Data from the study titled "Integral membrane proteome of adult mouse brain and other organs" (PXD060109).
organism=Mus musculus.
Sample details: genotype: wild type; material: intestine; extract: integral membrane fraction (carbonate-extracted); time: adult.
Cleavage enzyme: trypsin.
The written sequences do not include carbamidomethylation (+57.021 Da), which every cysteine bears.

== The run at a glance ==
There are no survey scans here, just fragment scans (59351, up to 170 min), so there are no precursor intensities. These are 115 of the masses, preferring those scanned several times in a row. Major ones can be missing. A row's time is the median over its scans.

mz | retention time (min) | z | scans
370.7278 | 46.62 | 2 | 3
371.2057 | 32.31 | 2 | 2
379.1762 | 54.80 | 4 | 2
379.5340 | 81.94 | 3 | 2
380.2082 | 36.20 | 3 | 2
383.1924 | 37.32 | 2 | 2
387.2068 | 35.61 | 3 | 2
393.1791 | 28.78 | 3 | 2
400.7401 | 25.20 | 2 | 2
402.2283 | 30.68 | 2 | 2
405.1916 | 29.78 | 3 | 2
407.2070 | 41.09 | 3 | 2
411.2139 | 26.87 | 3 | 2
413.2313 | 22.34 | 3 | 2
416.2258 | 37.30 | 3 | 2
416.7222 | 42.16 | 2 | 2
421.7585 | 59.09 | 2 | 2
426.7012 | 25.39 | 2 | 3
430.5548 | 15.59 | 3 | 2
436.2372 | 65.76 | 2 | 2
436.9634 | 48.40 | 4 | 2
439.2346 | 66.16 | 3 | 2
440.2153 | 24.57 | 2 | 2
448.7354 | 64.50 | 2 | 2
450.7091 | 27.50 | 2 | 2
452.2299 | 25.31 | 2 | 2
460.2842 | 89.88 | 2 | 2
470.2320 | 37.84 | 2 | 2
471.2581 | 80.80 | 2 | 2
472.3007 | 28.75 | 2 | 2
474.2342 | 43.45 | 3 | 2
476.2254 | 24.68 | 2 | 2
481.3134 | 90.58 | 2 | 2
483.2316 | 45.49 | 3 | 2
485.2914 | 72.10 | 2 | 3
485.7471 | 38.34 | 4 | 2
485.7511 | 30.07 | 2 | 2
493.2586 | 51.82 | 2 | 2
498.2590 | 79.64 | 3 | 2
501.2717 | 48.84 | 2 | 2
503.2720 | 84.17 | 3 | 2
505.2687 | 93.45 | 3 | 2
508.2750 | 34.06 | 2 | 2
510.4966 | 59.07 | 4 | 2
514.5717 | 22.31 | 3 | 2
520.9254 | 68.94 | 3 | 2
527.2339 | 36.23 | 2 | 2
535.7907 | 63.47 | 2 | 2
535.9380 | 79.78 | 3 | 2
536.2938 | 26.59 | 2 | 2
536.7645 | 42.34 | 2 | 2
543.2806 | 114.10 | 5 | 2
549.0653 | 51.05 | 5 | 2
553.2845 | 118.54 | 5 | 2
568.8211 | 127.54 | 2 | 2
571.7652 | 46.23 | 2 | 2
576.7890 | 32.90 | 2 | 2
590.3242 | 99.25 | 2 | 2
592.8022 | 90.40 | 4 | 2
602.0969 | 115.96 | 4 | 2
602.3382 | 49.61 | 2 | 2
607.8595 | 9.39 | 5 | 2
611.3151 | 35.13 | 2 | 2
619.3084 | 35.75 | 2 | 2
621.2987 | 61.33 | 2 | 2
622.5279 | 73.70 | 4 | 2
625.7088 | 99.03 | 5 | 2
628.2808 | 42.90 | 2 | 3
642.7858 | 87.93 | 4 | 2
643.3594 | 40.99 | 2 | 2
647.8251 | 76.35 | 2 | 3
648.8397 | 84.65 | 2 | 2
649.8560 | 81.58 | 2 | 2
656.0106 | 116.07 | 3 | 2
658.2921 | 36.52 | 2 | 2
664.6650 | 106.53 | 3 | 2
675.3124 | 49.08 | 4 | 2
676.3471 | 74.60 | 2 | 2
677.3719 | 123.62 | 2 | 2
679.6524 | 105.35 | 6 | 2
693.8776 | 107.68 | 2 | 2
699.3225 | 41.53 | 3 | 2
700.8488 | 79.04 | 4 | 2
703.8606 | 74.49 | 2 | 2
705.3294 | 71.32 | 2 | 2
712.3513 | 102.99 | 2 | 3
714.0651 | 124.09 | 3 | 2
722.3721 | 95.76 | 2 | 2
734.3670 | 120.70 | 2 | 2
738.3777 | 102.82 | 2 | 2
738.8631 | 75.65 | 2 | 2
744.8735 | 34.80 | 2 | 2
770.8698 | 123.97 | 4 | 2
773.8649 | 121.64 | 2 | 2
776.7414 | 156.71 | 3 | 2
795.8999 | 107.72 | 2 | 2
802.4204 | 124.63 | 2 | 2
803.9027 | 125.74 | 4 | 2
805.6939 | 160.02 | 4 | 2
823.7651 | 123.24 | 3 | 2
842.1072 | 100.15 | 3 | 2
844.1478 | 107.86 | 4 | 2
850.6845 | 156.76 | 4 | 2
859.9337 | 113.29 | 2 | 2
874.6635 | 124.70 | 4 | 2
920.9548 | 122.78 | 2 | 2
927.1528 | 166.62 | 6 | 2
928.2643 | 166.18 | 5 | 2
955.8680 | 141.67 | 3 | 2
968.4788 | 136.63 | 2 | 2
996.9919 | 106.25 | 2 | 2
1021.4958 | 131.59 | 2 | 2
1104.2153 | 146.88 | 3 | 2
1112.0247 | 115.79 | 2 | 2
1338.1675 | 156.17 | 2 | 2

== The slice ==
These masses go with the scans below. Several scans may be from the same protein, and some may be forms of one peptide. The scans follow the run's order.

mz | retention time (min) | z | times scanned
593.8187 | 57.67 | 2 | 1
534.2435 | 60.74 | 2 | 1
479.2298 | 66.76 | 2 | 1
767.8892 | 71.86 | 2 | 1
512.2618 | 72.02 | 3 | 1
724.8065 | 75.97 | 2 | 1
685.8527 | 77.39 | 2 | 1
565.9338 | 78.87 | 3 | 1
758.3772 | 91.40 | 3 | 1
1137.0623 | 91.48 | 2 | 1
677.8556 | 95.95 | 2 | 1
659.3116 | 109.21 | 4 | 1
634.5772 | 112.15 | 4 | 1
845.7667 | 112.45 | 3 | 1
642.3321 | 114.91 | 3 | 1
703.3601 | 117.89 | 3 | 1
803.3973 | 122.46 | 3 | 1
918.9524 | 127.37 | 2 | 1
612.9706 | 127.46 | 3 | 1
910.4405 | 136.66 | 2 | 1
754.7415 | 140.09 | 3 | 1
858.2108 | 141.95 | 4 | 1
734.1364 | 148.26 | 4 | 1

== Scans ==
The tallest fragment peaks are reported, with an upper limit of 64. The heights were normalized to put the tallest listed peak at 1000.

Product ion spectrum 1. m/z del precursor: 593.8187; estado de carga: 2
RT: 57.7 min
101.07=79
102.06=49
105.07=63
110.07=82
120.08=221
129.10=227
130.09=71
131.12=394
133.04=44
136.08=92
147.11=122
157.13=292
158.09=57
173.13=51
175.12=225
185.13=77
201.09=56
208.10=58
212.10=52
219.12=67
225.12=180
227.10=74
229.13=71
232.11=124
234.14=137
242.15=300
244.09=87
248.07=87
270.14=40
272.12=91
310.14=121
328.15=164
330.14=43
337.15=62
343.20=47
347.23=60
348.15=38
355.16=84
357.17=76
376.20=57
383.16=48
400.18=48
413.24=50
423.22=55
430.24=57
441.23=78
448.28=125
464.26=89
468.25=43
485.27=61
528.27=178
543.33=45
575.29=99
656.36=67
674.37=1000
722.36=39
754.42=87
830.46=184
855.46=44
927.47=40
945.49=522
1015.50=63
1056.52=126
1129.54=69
Proposed peptide: LQDGVPETISK
Reliability: 0.99
Ion assignments:
674.37  y6
945.49  y9
242.15  b2
129.10  y1-H2O
830.46  y8
225.12  b2-NH3
528.27  y10-H2O 2+
328.15  internal-PET
234.14  y2
1056.52  y10-NH3
448.28  y4
147.11  y1
310.14  internal-PET-H2O
272.12  internal-DGV
244.09  internal-QD
101.07  immonium Q
441.23  internal-PETI
357.17  b3
227.10  internal-PE
130.09  y1-NH3
656.36  y6-H2O
347.23  y3
102.06  immonium E
400.18  internal-QDGV
927.47  y9-H2O

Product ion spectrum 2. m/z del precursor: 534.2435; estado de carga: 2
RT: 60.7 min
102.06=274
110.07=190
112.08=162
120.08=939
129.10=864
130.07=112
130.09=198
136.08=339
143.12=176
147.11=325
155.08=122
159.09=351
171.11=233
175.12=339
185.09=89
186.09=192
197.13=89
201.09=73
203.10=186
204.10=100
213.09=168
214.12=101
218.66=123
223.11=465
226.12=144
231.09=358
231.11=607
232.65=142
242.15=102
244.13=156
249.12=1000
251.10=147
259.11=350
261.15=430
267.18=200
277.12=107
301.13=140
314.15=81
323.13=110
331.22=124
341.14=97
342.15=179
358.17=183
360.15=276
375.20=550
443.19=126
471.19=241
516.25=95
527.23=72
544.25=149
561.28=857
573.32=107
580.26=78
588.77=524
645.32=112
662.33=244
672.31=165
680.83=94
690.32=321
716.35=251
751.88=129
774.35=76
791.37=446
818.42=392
Proposed peptide: EFTEWNNK
Reliability: 0.99
Ion assignments:
249.12  a2
120.08  immonium F
129.10  y1-H2O
561.28  y4
375.20  y3
791.37  y6
261.15  y2
159.09  immonium W
259.11  b2-H2O
147.11  y1
690.32  y5
360.15  b3-H2O
102.06  a1
130.09  y1-NH3
358.17  y3-NH3
672.31  y5-H2O
244.13  y2-NH3
544.25  y4-NH3
301.13  internal-WN
277.12  b2
774.35  y6-NH3

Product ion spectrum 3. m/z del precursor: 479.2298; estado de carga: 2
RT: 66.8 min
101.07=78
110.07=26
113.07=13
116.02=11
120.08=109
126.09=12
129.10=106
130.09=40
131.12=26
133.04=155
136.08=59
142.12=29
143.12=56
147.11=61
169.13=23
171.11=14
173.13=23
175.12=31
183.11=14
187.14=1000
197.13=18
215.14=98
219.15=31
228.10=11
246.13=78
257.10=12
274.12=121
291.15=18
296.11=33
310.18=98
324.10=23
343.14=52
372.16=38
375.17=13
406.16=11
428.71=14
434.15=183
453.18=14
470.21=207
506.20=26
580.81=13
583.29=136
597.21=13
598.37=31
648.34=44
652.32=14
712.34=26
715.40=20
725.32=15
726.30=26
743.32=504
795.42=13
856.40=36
Proposed peptide: TLCLCYK
Reliability: 0.99
Ion assignments:
187.14  a2
743.32  y5
470.21  y3
434.15  internal-CLC
133.04  immonium C(cam)
583.29  y4
274.12  internal-LC
129.10  y1-H2O
215.14  b2
310.18  y2
246.13  internal-LC-CO
147.11  y1
136.08  immonium Y
130.09  y1-NH3
372.16  y5 2+
856.40  y6
296.11  internal-CY-CO
726.30  y5-NH3
324.10  internal-CY
197.13  b2-H2O
453.18  y3-NH3
428.71  y6 2+
375.17  b3
597.21  internal-CLCY

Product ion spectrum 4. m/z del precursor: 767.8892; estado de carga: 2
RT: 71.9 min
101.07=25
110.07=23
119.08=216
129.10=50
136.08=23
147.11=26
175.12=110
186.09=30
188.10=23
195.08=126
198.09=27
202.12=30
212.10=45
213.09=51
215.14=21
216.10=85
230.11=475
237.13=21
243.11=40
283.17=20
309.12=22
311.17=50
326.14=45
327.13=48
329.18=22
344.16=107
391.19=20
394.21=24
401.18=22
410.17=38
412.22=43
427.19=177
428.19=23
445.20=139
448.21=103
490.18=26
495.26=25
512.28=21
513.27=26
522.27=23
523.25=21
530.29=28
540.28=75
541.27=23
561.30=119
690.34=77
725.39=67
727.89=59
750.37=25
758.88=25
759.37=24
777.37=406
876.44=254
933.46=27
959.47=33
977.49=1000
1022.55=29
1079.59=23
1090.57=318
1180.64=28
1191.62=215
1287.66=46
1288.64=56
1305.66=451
Proposed peptide: TQNTITVSELGSER
Reliability: 0.99
Ion assignments:
977.49  y9
230.11  b2
1305.66  y12
777.37  y7
1090.57  y10
876.44  y8
1191.62  y11
427.19  b4-H2O
445.20  b4
561.30  y5
175.12  y1
344.16  b3
448.21  y4
216.10  internal-NT
690.34  y6
540.28  b5-H2O
1288.64  y12-NH3
213.09  b2-NH3
311.17  internal-NTI-H2O
327.13  b3-NH3
1287.66  y12-H2O
212.10  b2-H2O
326.14  b3-H2O
243.11  internal-QN
959.47  y9-H2O
202.12  a2
198.09  internal-NT-H2O
758.88  precursor-H2O 2+
101.07  immonium Q
759.37  precursor-NH3 2+
541.27  b5-NH3
188.10  internal-NT-CO
329.18  internal-NTI
215.14  internal-TI
391.19  y3

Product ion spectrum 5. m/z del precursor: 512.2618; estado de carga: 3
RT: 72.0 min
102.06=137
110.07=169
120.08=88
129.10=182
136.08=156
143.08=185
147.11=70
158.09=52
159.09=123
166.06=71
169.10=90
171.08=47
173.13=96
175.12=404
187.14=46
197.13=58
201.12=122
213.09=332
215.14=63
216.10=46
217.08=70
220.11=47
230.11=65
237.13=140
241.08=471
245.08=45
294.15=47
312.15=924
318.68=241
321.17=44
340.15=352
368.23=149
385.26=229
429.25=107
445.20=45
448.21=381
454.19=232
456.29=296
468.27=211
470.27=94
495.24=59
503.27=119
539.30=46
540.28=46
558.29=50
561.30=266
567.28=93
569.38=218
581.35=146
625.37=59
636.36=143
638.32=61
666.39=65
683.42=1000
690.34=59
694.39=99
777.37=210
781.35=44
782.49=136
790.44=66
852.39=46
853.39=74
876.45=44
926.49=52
The same neutral mass as scan 4, in a different charge state and at about the same time. The peaks in common include that scan's b2, b4, y1, y4, y5, y6, y7 and y8.
Proposed peptide: TQNTITVSELGSER
Reliability: 0.99
Ion assignments:
175.12  y1
448.21  y4
213.09  b2-NH3
561.30  y5
777.37  y7
102.06  immonium E
230.11  b2
690.34  y6
158.09  y1-NH3
558.29  b5
216.10  y4-NH3 2+
540.28  b5-H2O
445.20  b4
876.45  y8

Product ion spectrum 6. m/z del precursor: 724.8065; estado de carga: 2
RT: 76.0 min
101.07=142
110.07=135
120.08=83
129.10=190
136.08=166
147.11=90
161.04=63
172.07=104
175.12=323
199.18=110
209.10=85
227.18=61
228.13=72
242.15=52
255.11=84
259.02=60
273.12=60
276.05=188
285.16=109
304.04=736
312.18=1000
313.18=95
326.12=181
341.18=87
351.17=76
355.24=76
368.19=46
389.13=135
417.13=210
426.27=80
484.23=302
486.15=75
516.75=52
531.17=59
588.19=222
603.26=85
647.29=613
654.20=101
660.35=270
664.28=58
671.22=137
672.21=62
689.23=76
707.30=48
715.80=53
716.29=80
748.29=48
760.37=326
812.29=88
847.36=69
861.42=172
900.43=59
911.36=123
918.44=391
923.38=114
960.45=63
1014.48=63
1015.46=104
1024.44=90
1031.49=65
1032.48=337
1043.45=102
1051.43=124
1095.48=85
Proposed peptide: none found

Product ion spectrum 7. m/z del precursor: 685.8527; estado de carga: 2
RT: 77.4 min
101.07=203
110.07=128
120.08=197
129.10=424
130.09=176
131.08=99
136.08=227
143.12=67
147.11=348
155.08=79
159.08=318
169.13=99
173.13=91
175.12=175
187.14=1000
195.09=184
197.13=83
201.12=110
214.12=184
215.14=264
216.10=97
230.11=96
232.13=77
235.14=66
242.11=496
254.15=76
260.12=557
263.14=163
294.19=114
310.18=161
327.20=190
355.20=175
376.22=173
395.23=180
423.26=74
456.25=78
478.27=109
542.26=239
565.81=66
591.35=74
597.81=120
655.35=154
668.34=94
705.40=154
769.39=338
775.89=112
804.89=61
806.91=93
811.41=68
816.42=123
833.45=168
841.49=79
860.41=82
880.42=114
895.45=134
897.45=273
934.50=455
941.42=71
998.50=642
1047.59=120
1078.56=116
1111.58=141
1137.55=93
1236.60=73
Proposed peptide: TGTLTQNIM(+15.99)TFK
Reliability: 0.99
Ion assignments:
187.14  internal-TL-CO
998.50  y8
260.12  b3
242.11  b3-H2O
934.50  y8-CH4SO
129.10  y1-H2O
147.11  y1
769.39  y6
159.08  b2
897.45  y7
215.14  internal-TL
542.26  y4
101.07  immonium Q
120.08  immonium F
395.23  y3
130.09  y1-NH3
355.20  b4-H2O
833.45  y7-CH4SO
655.35  y5
1111.58  y9
597.81  y10-H2O 2+
1047.59  y9-CH4SO
880.42  y7-NH3
294.19  y2
478.27  y4-CH4SO
131.08  a2
230.11  internal-TQ
197.13  internal-TL-H2O
456.25  b5-H2O
232.13  a3
591.35  y5-CH4SO

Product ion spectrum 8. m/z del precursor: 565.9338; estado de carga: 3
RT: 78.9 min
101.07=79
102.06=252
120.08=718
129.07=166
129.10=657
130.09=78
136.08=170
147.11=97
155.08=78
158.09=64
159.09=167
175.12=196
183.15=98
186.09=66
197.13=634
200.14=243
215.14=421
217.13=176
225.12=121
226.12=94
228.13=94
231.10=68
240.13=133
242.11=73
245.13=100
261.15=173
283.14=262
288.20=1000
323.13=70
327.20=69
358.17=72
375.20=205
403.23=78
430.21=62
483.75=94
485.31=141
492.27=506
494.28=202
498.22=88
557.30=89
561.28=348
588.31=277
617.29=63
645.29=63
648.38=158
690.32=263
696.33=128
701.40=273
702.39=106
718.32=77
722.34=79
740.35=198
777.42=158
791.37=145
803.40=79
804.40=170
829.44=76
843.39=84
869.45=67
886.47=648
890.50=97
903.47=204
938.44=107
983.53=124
Against scan 2, this peptide measures about 628.31 Da heavier. Shared peaks include that scan's y1, y2, y3, y4, y5 and y6.
Proposed peptide: EIEEKEFTEWNNK
Reliability: 0.99
Ion assignments:
120.08  immonium F
129.10  y1-H2O
215.14  a2
561.28  y4
690.32  y5
102.06  a1
375.20  y3
740.35  b6-H2O
261.15  y2
159.09  immonium W
791.37  y6
225.12  b2-H2O
938.44  y7
147.11  y1
130.09  y1-NH3
718.32  b11 2+
358.17  y3-NH3
Likely also present: FPGQLNADLR, 2+, precursor 565.80. Ions: y1 175.12, b2 245.13, y2 288.20, y3 403.23, b4 430.21, y5 588.31, y6 701.40, b8 843.39, y8 886.47, y9 983.53

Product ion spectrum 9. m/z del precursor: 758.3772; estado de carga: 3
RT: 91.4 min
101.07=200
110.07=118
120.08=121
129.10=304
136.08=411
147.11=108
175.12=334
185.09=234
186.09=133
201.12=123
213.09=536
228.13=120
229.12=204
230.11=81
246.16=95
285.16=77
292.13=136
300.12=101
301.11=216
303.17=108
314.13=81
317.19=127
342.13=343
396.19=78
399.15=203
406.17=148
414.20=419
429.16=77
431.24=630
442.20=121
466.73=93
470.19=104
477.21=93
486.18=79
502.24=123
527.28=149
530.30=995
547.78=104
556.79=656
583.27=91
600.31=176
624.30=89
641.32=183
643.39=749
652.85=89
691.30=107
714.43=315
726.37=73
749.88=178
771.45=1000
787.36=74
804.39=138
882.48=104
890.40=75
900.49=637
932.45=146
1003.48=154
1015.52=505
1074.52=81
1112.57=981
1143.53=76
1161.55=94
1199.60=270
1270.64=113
Proposed peptide: IDGQINYQAASPDEGALVNAAR
Reliability: 0.99
Ion assignments:
771.45  y8
530.30  y5
1112.57  y11
643.39  y6
556.79  y11 2+
900.49  y9
431.24  y4
213.09  internal-PD
1015.52  y10
414.20  b4
136.08  immonium Y
342.13  internal-PDE
175.12  y1
714.43  y7
1199.60  y12
185.09  internal-SP
301.11  internal-DGQ
229.12  b2
399.15  internal-PDEG
101.07  immonium Q
641.32  b6
600.31  y12 2+
1003.48  b9
527.28  b5
406.17  internal-NYQ
932.45  b8
804.39  b7
292.13  internal-YQ
186.09  internal-GQ
317.19  y3
201.12  a2
228.13  internal-IN
1270.64  y13
882.48  y9-H2O
470.19  internal-PDEGA
547.78  y11-H2O 2+
300.12  internal-SPD
246.16  y2
1161.55  b11
477.21  internal-NYQA
583.27  internal-PDEGAL
624.30  b6-NH3
230.11  internal-AAS
1074.52  b10
396.19  b4-H2O
285.16  internal-VNA
429.16  internal-SPDE
1143.53  b11-H2O
787.36  b7-NH3
726.37  y15-H2O 2+

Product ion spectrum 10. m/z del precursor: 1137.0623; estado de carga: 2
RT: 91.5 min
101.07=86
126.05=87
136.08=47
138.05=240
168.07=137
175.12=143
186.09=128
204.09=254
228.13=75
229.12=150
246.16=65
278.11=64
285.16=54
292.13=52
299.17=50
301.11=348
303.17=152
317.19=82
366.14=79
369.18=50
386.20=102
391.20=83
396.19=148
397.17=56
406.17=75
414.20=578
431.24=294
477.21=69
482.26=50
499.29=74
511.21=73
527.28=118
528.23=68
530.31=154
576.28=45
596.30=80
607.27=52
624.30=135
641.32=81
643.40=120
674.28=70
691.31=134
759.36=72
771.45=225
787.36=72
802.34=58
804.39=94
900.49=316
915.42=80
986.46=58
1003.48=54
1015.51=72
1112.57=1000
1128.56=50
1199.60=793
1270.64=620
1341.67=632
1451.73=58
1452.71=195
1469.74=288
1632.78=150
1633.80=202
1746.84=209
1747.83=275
The same neutral mass as scan 9, in a different charge state and at about the same time. Shared peaks include that scan's y4, y5, y8, y9, y10, y11, y12 and y13.
Proposed peptide: IDGQINYQAASPDEGALVNAAR
Reliability: 0.99
Ion assignments:
1112.57  y11
1199.60  y12
1341.67  y14
1270.64  y13
414.20  b4
301.11  internal-DGQ
900.49  y9
431.24  y4
1469.74  y15
1747.83  y17 M+1
771.45  y8
1746.84  y17
1452.71  y15-NH3
530.31  y5
1632.78  y16
229.12  b2
396.19  b4-H2O
175.12  y1
624.30  b6-NH3
186.09  internal-GQ
527.28  b5
386.20  a4
804.39  b7
101.07  immonium Q
391.20  internal-INY
317.19  y3
641.32  b6
915.42  b8-NH3
406.17  internal-NYQ
228.13  internal-IN
499.29  a5
787.36  b7-NH3
1015.51  y10
477.21  internal-NYQA
246.16  y2
278.11  internal-NY
1451.73  y15-H2O
986.46  b9-NH3
397.17  b4-NH3
285.16  internal-VNA
1003.48  b9
292.13  internal-YQ
299.17  internal-GQI
136.08  immonium Y

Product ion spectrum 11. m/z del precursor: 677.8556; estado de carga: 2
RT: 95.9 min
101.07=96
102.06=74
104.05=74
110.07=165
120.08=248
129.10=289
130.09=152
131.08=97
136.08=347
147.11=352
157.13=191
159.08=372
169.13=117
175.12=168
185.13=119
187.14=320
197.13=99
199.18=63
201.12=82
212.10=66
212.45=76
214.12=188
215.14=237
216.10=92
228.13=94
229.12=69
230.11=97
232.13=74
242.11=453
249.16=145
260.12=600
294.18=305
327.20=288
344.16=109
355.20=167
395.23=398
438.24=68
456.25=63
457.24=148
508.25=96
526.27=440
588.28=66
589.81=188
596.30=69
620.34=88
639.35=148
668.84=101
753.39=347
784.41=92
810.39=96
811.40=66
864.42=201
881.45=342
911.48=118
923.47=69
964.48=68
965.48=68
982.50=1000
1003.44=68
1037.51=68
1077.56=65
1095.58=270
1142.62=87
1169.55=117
Relative to scan 7, the neutral mass is about 15.99 Da lighter. The peaks in common include that scan's b2, b3, y1, y2 and y3. Shifted by that mass: scan 7's y4 to 526.27, y5 to 639.35, y6 to 753.39, y7 to 881.45, y8 to 982.50.
Proposed peptide: TGTLTQNIMTFK
Reliability: 0.99
Ion assignments:
982.50  y8
260.12  b3
242.11  b3-H2O
526.27  y4
395.23  y3
159.08  b2
147.11  y1
753.39  y6
881.45  y7
187.14  internal-TL-CO
294.18  y2
129.10  y1-H2O
1095.58  y9
120.08  immonium F
215.14  internal-TL
864.42  y7-NH3
589.81  y10-H2O 2+
355.20  b4-H2O
130.09  y1-NH3
639.35  y5
457.24  internal-LTQN
344.16  internal-TQN
668.84  precursor-H2O 2+
197.13  internal-TL-H2O
131.08  a2
230.11  internal-TQ
101.07  immonium Q
228.13  internal-NI
104.05  immonium M
232.13  a3
965.48  y8-NH3
964.48  y8-H2O
212.10  internal-TQ-H2O
1077.56  y9-H2O
456.25  b5-H2O

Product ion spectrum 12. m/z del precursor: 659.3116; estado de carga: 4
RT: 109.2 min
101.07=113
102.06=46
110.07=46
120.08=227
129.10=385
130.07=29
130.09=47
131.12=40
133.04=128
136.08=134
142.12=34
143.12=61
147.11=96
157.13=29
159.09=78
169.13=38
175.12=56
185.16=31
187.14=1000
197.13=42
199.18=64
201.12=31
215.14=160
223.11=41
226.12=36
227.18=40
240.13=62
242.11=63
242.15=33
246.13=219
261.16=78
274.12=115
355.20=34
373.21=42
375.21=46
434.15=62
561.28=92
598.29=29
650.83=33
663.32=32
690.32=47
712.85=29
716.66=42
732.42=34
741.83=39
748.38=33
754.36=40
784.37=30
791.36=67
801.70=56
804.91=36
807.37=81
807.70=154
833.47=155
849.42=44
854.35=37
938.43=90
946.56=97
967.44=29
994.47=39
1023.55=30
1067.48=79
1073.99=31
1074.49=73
Compared with scan 8, this peptide measures about 938.44 Da heavier. Shared peaks include scan 8's y1, y2, y4, y5, y6 and y7.
Proposed peptide: TLCLCYKEIEEKEFTEWNNK
Reliability: 0.99
Ion assignments:
187.14  a2
129.10  y1-H2O
120.08  immonium F
246.13  internal-LC-CO
215.14  b2
807.70  y18 3+ M+1
136.08  immonium Y
133.04  immonium C(cam)
274.12  internal-LC
147.11  y1
561.28  y4
938.43  y7
807.37  y18 3+
1067.48  y8
159.09  immonium W
261.16  y2
1074.49  y16 2+ M+1
791.36  y6
434.15  internal-CLC
690.32  y5
130.09  y1-NH3
102.06  immonium E
197.13  b2-H2O
1073.99  y16 2+
598.29  y9 2+
Likely also present: GTTLITNLSSALK, 2+, precursor 659.88. Ions: b4 373.21, y7 732.42, y8 833.47, y9 946.56

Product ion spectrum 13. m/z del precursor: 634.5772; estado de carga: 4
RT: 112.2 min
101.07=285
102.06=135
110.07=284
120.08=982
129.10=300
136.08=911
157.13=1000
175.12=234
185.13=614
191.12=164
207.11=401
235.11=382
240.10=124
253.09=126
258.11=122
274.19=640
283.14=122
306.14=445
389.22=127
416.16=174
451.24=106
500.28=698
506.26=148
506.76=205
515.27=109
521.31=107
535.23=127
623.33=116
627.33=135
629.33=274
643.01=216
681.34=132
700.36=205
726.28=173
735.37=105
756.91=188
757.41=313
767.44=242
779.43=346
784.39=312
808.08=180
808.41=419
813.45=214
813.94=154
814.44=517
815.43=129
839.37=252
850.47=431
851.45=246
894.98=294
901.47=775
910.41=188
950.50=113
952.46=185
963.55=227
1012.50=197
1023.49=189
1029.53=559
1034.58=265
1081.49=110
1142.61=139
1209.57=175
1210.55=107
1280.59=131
Proposed peptide: LAFYDHYLIEQIQSGKEPEVR
Reliability: 0.99
Ion assignments:
157.13  a2
120.08  immonium F
136.08  immonium Y
901.47  y8
500.28  y4
274.19  y2
185.13  b2
1029.53  y9
814.44  y7
808.41  y20 3+ M+1
757.41  y13 2+ M+1
784.39  y19 3+
894.98  y15 2+
101.07  immonium Q
110.07  immonium H
629.33  y5
175.12  y1
813.45  y14 2+
506.76  y9-NH3 2+
700.36  y12 2+
1012.50  y9-NH3
1023.49  b8
910.41  b7
756.91  y13 2+
808.08  y20 3+
416.16  internal-YDH
506.26  y9-H2O 2+
1142.61  y10
102.06  immonium E
627.33  y11-NH3 2+
253.09  internal-DH
240.10  internal-EQ-H2O
258.11  internal-EQ
515.27  y9 2+
451.24  y8 2+
735.37  y18 3+
Likely also present: AYALAGVSFEIK, 2+, precursor 634.85. Ions: b2 235.11, b3 306.14, y7 779.43, y8 850.47, y9 963.55, y10 1034.58

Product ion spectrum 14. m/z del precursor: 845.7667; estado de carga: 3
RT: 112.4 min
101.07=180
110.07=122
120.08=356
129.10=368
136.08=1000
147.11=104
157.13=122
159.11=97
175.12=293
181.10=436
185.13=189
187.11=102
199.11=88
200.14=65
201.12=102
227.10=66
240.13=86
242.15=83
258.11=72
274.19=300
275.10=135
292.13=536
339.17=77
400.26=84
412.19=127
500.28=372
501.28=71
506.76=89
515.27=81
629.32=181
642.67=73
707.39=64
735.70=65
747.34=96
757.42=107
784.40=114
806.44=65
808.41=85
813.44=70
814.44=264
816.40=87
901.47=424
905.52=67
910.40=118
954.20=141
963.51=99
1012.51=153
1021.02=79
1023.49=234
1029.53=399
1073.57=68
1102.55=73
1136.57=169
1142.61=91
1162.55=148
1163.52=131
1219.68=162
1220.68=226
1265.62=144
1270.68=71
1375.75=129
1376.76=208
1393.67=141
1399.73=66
The same neutral mass as scan 13, at another charge and at about the same time. Recurring here: scan 13's y5, y7, y8, y9, y9 2+, y10, y14 2+ and y19 3+.
Proposed peptide: LAFYDHYLIEQIQSGKEPEVR
Reliability: 0.99
Ion assignments:
136.08  immonium Y
901.47  y8
1029.53  y9
500.28  y4
120.08  immonium F
274.19  y2
175.12  y1
814.44  y7
1023.49  b8
185.13  b2
629.32  y5
101.07  immonium Q
1136.57  b9
1012.51  y9-NH3
1265.62  b10
1393.67  b11
157.13  a2
110.07  immonium H
910.40  b7
784.40  y19 3+
757.42  y6
963.51  y16 2+
747.34  b6
1142.61  y10
506.76  y9-NH3 2+
199.11  internal-EP-CO
242.15  internal-QI
515.27  y9 2+
1021.02  y17 2+
1102.55  y18 2+
258.11  internal-EQ
1270.68  y11
813.44  y14 2+
1399.73  y12
227.10  internal-EP

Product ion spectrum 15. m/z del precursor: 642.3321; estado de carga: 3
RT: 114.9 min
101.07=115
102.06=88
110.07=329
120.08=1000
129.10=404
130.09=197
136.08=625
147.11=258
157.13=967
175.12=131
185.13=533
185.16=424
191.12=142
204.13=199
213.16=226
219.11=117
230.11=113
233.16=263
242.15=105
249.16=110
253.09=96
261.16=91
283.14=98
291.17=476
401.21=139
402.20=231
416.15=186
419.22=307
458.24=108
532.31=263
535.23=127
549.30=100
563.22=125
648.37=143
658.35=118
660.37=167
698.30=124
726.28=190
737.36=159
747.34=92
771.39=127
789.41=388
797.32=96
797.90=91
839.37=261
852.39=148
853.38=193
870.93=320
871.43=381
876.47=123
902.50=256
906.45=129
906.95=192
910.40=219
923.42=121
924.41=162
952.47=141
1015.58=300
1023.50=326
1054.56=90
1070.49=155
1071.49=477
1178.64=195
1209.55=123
Compared with scan 14, this peptide measures about 610.30 Da lighter. Recurring here: scan 14's b2, b6, b7 and b8. Shifted by that mass: that scan's y7 to 204.13 (y2 here), y8 to 291.17 (y3 here), y9 to 419.22 (y4 here), y10 to 532.31 (y5 here), y11 to 660.37 (y6 here).
Proposed peptide: LAFYDHYLIEQIQSGK
Reliability: 0.99
Ion assignments:
120.08  immonium F
157.13  a2
136.08  immonium Y
185.13  b2
291.17  y3
129.10  y1-H2O
789.41  y7
871.43  y14 2+ M+1
110.07  immonium H
1023.50  b8
870.93  y14 2+
419.22  y4
1015.58  y9
532.31  y5
147.11  y1
902.50  y8
402.20  y4-NH3
910.40  b7
204.13  y2
130.09  y1-NH3
1178.64  y10
906.95  y15 2+ M+1
416.15  internal-YDH
660.37  y6
191.12  internal-AF-CO
401.21  y4-H2O
906.45  y15 2+
771.39  y7-H2O
563.22  internal-FYDH
658.35  y11 2+
219.11  internal-AF
101.07  immonium Q
242.15  internal-QI
253.09  internal-DH
747.34  b6
102.06  immonium E

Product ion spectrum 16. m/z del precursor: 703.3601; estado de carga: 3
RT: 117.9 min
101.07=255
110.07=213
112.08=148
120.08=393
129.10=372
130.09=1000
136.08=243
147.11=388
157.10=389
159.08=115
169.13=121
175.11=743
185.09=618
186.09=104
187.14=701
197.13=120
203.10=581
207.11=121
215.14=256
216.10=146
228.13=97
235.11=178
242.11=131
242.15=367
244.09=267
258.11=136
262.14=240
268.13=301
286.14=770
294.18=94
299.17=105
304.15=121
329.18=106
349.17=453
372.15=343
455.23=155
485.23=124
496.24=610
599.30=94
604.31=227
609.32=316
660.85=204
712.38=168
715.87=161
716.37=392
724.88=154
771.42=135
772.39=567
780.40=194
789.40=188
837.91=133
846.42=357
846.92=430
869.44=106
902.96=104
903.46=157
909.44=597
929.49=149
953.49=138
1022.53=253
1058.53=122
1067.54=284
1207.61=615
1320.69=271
Proposed peptide: TTTLNEQLGQIHYIFSDK
Reliability: 0.99
Ion assignments:
130.09  y1-NH3
286.14  b3-H2O
175.11  a2
187.14  internal-TL-CO
185.09  b2-H2O
1207.61  y10
496.24  y4
909.44  y7
203.10  b2
772.39  y6
349.17  y3
846.92  y14 2+ M+1
120.08  immonium F
716.37  y12-NH3 2+
147.11  y1
129.10  y1-H2O
242.15  internal-QL
846.42  y14 2+
372.15  internal-NEQ
609.32  y5
1320.69  y11
244.09  internal-NE
215.14  internal-TL
101.07  immonium Q
1022.53  y8
136.08  immonium Y
262.14  y2
604.31  y10 2+
110.07  immonium H
660.85  y11 2+
780.40  y13-H2O 2+
789.40  y13 2+
235.11  internal-FS
715.87  y12-H2O 2+
903.46  y15 2+ M+1
455.23  y7 2+
724.88  y12 2+
216.10  internal-NE-CO
953.49  y16 2+
258.11  internal-EQ
837.91  y14-NH3 2+
485.23  internal-LNEQ
304.15  b3
207.11  internal-FS-CO
197.13  internal-TL-H2O
329.18  internal-TLN
299.17  internal-QLG
186.09  internal-GQ
902.96  y15 2+
228.13  internal-LN

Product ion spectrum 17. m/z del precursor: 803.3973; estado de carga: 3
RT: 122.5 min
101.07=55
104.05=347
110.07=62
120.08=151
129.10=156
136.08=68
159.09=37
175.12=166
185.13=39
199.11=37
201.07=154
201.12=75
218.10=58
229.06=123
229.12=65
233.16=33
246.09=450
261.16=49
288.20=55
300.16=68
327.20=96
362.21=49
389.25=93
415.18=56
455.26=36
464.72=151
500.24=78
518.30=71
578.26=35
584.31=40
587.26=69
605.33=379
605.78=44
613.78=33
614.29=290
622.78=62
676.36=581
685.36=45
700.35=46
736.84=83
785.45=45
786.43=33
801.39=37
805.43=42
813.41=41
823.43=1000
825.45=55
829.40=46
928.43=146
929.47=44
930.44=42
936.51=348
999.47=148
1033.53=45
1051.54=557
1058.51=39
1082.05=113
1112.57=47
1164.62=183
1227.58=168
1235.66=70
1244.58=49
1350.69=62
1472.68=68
Proposed peptide: MNPTKQETQDALDIFASETLR
Reliability: 0.99
Ion assignments:
823.43  y7
676.36  y6
1051.54  y9
246.09  b2
605.33  y5
936.51  y8
104.05  immonium M
1164.62  y10
175.12  y1
120.08  immonium F
229.06  b2-NH3
1082.05  y19 2+
327.20  internal-PTK
389.25  y3
736.84  b13 2+
201.12  internal-LD-CO
518.30  y4
1235.66  y11
587.26  b10 2+
1472.68  b13
300.16  internal-DAL
229.12  internal-LD
1350.69  y12
622.78  b11 2+
218.10  a2
415.18  internal-DALD
288.20  y2
101.07  immonium Q
261.16  internal-IF
1244.58  b11
829.40  b7
700.35  b6
1033.53  y18 2+
930.44  b8
805.43  y7-H2O
1058.51  b9
185.13  internal-AL
199.11  internal-PT
455.26  internal-PTKQ
578.26  b10-H2O 2+
233.16  internal-IF-CO
613.78  b11-H2O 2+

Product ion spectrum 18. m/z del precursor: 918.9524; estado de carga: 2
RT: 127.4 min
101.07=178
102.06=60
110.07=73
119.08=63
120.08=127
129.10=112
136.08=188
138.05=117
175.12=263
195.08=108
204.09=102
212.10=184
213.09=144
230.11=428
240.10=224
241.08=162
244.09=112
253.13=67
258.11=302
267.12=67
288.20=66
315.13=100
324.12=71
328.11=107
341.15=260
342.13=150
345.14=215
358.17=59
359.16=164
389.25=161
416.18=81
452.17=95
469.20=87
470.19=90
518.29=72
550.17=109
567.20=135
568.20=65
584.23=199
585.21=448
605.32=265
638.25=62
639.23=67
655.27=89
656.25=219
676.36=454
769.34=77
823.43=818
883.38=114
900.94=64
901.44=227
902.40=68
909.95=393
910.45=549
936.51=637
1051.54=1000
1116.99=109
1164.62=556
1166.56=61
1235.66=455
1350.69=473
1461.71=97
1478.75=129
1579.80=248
Against scan 17, the neutral mass is about 571.28 Da lighter. Shared peaks include scan 17's y5, y6, y7, y8, y9, y10, y11 and y12. Shifted by that mass: that scan's b8 to 359.16 (b3 here).
Proposed peptide: QETQDALDIFASETLR
Reliability: 0.99
Ion assignments:
1051.54  y9
823.43  y7
936.51  y8
1164.62  y10
910.45  precursor-NH3 2+
1350.69  y12
1235.66  y11
676.36  y6
585.21  b5-NH3
230.11  a2
909.95  precursor-H2O 2+
258.11  b2
605.32  y5
175.12  y1
341.15  b3-H2O
1579.80  y14
240.10  b2-H2O
656.25  b6-NH3
345.14  internal-TQD
584.23  b5-H2O
101.07  a1
359.16  b3
241.08  b2-NH3
389.25  y3
342.13  b3-NH3
1478.75  y13
120.08  immonium F
883.38  b8-H2O
244.09  internal-QD
315.13  internal-QDA
1461.71  y13-NH3
470.19  b4-NH3
655.27  b6-H2O
469.20  b4-H2O
416.18  internal-TQDA
769.34  b7-NH3
518.29  y4
288.20  y2
102.06  immonium E

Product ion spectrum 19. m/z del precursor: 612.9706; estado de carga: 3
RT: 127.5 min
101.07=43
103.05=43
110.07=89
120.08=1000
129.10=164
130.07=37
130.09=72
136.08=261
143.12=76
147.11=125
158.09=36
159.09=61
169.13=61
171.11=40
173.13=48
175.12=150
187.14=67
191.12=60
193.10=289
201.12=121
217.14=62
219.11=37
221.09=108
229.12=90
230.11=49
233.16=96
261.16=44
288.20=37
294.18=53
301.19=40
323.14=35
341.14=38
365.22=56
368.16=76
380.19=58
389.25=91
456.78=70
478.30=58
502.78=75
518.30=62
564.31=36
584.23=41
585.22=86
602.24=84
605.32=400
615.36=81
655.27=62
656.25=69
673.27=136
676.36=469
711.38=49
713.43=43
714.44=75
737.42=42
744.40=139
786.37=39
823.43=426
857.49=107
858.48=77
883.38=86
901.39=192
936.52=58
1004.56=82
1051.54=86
The same neutral mass as scan 18, at another charge and at about the same time. The peaks in common include scan 18's y2, y3, y4, y5, y6, y7, y8 and y9.
Proposed peptide: QETQDALDIFASETLR
Reliability: 0.99
Ion assignments:
120.08  immonium F
676.36  y6
823.43  y7
605.32  y5
901.39  b8
175.12  y1
673.27  b6
201.12  internal-LD-CO
233.16  internal-IF-CO
389.25  y3
229.12  internal-LD
585.22  b5-NH3
883.38  b8-H2O
1051.54  y9
602.24  b5
656.25  b6-NH3
655.27  b6-H2O
518.30  y4
191.12  internal-FA-CO
936.52  y8
230.11  a2
261.16  internal-IF
101.07  a1
584.23  b5-H2O
786.37  b7
341.14  b3-H2O
219.11  internal-FA
288.20  y2
158.09  y1-NH3

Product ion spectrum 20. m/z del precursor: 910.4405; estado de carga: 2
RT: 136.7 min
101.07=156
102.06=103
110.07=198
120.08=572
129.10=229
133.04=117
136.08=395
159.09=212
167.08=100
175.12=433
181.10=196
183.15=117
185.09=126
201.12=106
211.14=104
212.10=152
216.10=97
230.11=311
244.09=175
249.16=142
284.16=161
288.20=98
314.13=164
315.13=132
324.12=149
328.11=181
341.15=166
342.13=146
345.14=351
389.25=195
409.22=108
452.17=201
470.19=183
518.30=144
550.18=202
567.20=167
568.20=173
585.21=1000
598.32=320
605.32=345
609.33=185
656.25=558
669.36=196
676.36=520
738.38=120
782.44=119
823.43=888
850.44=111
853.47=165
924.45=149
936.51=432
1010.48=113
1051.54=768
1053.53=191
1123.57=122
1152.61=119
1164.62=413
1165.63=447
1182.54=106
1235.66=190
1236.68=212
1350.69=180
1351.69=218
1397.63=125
Relative to scan 19, this peptide measures about 17.02 Da lighter. Shared peaks include that scan's y2, y3, y4, y5, y6, y7, y8 and y9. Shifted by that mass: that scan's b5 to 585.21, b6 to 656.25.
Proposed peptide: (-17.03)-QETQDALDIFASETLR
Reliability: 0.99
Ion assignments:
585.21  b5
823.43  y7
1051.54  y9
120.08  immonium F
656.25  b6
676.36  y6
1165.63  y10 M+1
175.12  y1
936.51  y8
1164.62  y10
345.14  internal-TQD
605.32  y5
230.11  internal-TQ
1351.69  y12 M+1
1236.68  y11 M+1
452.17  b4-H2O
389.25  y3
1235.66  y11
609.33  y11-H2O 2+
470.19  b4
1350.69  y12
244.09  internal-QD
567.20  b5-H2O
314.13  a3
101.07  immonium Q
212.10  internal-TQ-H2O
324.12  b3-H2O
342.13  b3
518.30  y4
315.13  internal-QDA
102.06  immonium E
288.20  y2
216.10  internal-QD-CO

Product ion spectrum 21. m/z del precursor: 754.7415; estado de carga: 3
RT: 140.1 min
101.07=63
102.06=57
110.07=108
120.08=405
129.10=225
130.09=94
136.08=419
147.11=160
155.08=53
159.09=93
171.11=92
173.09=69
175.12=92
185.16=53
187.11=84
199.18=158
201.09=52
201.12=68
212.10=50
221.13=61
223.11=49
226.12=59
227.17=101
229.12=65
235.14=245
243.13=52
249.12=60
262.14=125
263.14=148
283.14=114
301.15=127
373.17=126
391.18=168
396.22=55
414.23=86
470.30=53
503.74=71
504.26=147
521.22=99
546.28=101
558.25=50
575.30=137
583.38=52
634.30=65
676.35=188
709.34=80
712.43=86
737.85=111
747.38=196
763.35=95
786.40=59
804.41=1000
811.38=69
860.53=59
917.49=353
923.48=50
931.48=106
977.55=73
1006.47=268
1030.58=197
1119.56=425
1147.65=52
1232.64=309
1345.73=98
Proposed peptide: VYEEIEKDLILLGATAIEDK
Reliability: 0.99
Ion assignments:
804.41  y8
1119.56  b9
136.08  immonium Y
917.49  y9
1232.64  b10
1006.47  b8
235.14  a2
129.10  y1-H2O
1030.58  y10
747.38  y7
676.35  y6
391.18  y3
147.11  y1
199.18  internal-LI-CO
263.14  b2
504.26  y4
575.30  y5
301.15  internal-GATA
373.17  y3-H2O
262.14  y2
227.17  internal-LI
521.22  b4
1345.73  b11
763.35  b6
130.09  y1-NH3
171.11  internal-LG
503.74  b8 2+
173.09  internal-AT
201.12  internal-DL-CO
229.12  internal-DL
786.40  y8-H2O
102.06  immonium E
470.30  internal-KDLI
155.08  internal-AT-H2O
243.13  internal-EI

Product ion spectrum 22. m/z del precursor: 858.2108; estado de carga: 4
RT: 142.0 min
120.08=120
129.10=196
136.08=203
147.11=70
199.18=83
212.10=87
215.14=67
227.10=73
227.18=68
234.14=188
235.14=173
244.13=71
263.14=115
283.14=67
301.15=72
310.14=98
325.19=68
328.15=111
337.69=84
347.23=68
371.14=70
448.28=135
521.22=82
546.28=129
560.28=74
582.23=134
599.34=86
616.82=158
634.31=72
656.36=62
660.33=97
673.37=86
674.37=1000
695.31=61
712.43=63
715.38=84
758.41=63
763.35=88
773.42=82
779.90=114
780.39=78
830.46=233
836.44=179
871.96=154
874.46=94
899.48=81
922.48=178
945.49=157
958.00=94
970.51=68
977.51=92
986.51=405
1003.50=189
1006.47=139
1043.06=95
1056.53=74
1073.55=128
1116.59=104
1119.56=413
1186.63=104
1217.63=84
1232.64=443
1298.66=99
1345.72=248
Compared with scan 21, the neutral mass is about 1167.61 Da heavier. The peaks in common include that scan's b2, b4, b6, b8, b9, b10, b11 and y1.
Proposed peptide: VYEEIEKDLILLGATAIEDKLQDGVPETISK
Reliability: 0.99
Ion assignments:
674.37  y6
1232.64  b10
1119.56  b9
986.51  y19 2+
1345.72  b11
830.46  y8
136.08  immonium Y
129.10  y1-H2O
234.14  y2
836.44  y15 2+
922.48  y17 2+
235.14  a2
616.82  b10 2+
945.49  y9
871.96  y16 2+
1006.47  b8
448.28  y4
1073.55  y10
263.14  b2
779.90  y14 2+
328.15  internal-PET
1186.63  y11
310.14  internal-PET-H2O
1043.06  y20 2+
958.00  y18 2+
977.51  y19-H2O 2+
763.35  b6
673.37  b11 2+
337.69  y6 2+
715.38  y13 2+
199.18  internal-LI-CO
521.22  b4
560.28  b9 2+
1056.53  y10-NH3
227.10  internal-PE
301.15  internal-GATA
634.31  b5
244.13  internal-KD
147.11  y1
347.23  y3
227.18  internal-LI
215.14  internal-TI
758.41  b13 2+
656.36  y6-H2O

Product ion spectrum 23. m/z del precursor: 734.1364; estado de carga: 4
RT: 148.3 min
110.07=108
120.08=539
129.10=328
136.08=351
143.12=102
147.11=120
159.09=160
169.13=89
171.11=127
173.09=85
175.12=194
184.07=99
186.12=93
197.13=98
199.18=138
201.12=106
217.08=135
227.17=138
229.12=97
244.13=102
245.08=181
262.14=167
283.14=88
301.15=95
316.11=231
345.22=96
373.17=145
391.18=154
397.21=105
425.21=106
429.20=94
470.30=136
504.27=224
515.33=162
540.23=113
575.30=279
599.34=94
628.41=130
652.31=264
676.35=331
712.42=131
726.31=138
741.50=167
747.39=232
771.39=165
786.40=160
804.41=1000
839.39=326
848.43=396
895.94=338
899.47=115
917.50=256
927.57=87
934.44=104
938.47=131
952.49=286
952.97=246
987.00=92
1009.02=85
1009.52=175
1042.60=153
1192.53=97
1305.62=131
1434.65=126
Against scan 21, this peptide measures about 671.31 Da heavier. The peaks in common include that scan's y2, y3, y4, y5, y6, y7, y8 and y9. Shifted by that mass, divided by the ion's charge: that scan's b2 to 934.44 (b8 here), b4 to 1192.53 (b10 here), b6 to 1434.65 (b12 here), b8 2+ to 839.39 (b14 2+ here).
Proposed peptide: DEALDKVYEEIEKDLILLGATAIEDK
Reliability: 0.99
Ion assignments:
804.41  y8
136.08  immonium Y
895.94  b15 2+
676.35  y6
129.10  y1-H2O
839.39  b14 2+
952.49  b16 2+
575.30  y5
917.50  y9
747.39  y7
316.11  b3
504.27  y4
245.08  b2
1009.52  b17 2+ M+1
262.14  y2
771.39  b7
786.40  y8-H2O
391.18  y3
373.17  y3-H2O
199.18  internal-LI-CO
227.17  internal-LI
470.30  internal-KDLI
217.08  a2
1305.62  b11
171.11  internal-LG
1434.65  b12
147.11  y1
899.47  y9-H2O
201.12  internal-LD-CO
934.44  b8
244.13  y2-H2O
143.12  internal-LG-CO
1192.53  b10
229.12  internal-LD
301.15  internal-GATA
429.20  b4
1009.02  b17 2+
173.09  internal-AT

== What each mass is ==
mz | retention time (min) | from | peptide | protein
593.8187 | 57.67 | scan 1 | LQDGVPETISK | Atp8b1
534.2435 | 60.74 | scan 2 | EFTEWNNK | Atp8b1
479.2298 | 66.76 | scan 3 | TLCLCYK | Atp8b1
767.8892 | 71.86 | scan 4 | TQNTITVSELGSER | Atp8b1
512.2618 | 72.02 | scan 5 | TQNTITVSELGSER | Atp8b1
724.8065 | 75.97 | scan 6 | no label | -
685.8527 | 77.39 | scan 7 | TGTLTQNIM(+15.99)TFK | Atp8b1 (or a close relative)
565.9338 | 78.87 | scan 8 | EIEEKEFTEWNNK | Atp8b1
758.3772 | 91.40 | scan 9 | IDGQINYQAASPDEGALVNAAR | Atp8b1
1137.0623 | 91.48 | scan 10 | IDGQINYQAASPDEGALVNAAR | Atp8b1
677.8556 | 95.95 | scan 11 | TGTLTQNIMTFK | Atp8b1 (or a close relative)
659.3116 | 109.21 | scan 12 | TLCLCYKEIEEKEFTEWNNK | Atp8b1
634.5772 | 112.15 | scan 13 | LAFYDHYLIEQIQSGKEPEVR | Atp8b1
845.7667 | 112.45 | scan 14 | LAFYDHYLIEQIQSGKEPEVR | Atp8b1
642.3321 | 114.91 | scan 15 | LAFYDHYLIEQIQSGK | Atp8b1
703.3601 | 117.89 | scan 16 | TTTLNEQLGQIHYIFSDK | Atp8b1
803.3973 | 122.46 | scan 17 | MNPTKQETQDALDIFASETLR | Atp8b1
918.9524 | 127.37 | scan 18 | QETQDALDIFASETLR | Atp8b1
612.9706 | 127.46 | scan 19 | QETQDALDIFASETLR | Atp8b1
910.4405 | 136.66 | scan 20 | (-17.03)-QETQDALDIFASETLR | Atp8b1
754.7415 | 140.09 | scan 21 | VYEEIEKDLILLGATAIEDK | Atp8b1
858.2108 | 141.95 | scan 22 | VYEEIEKDLILLGATAIEDKLQDGVPETISK | Atp8b1
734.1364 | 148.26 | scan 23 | DEALDKVYEEIEKDLILLGATAIEDK | Atp8b1

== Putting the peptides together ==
- Scans 1, 2, 3, 4, 5, 7, 8, 9, 10, 11, 12, 13, 14, 15, 16, 17, 18, 19, 20, 21, 22 and 23: 16 peptides of Phospholipid-transporting ATPase IC (Atp8b1, Q148W0). These scans cover residues 438-467, 505-525, 542-563, 573-586, 632-672 and 684-720 of its 1251 residues. 1 of the peptides could also come from a close relative.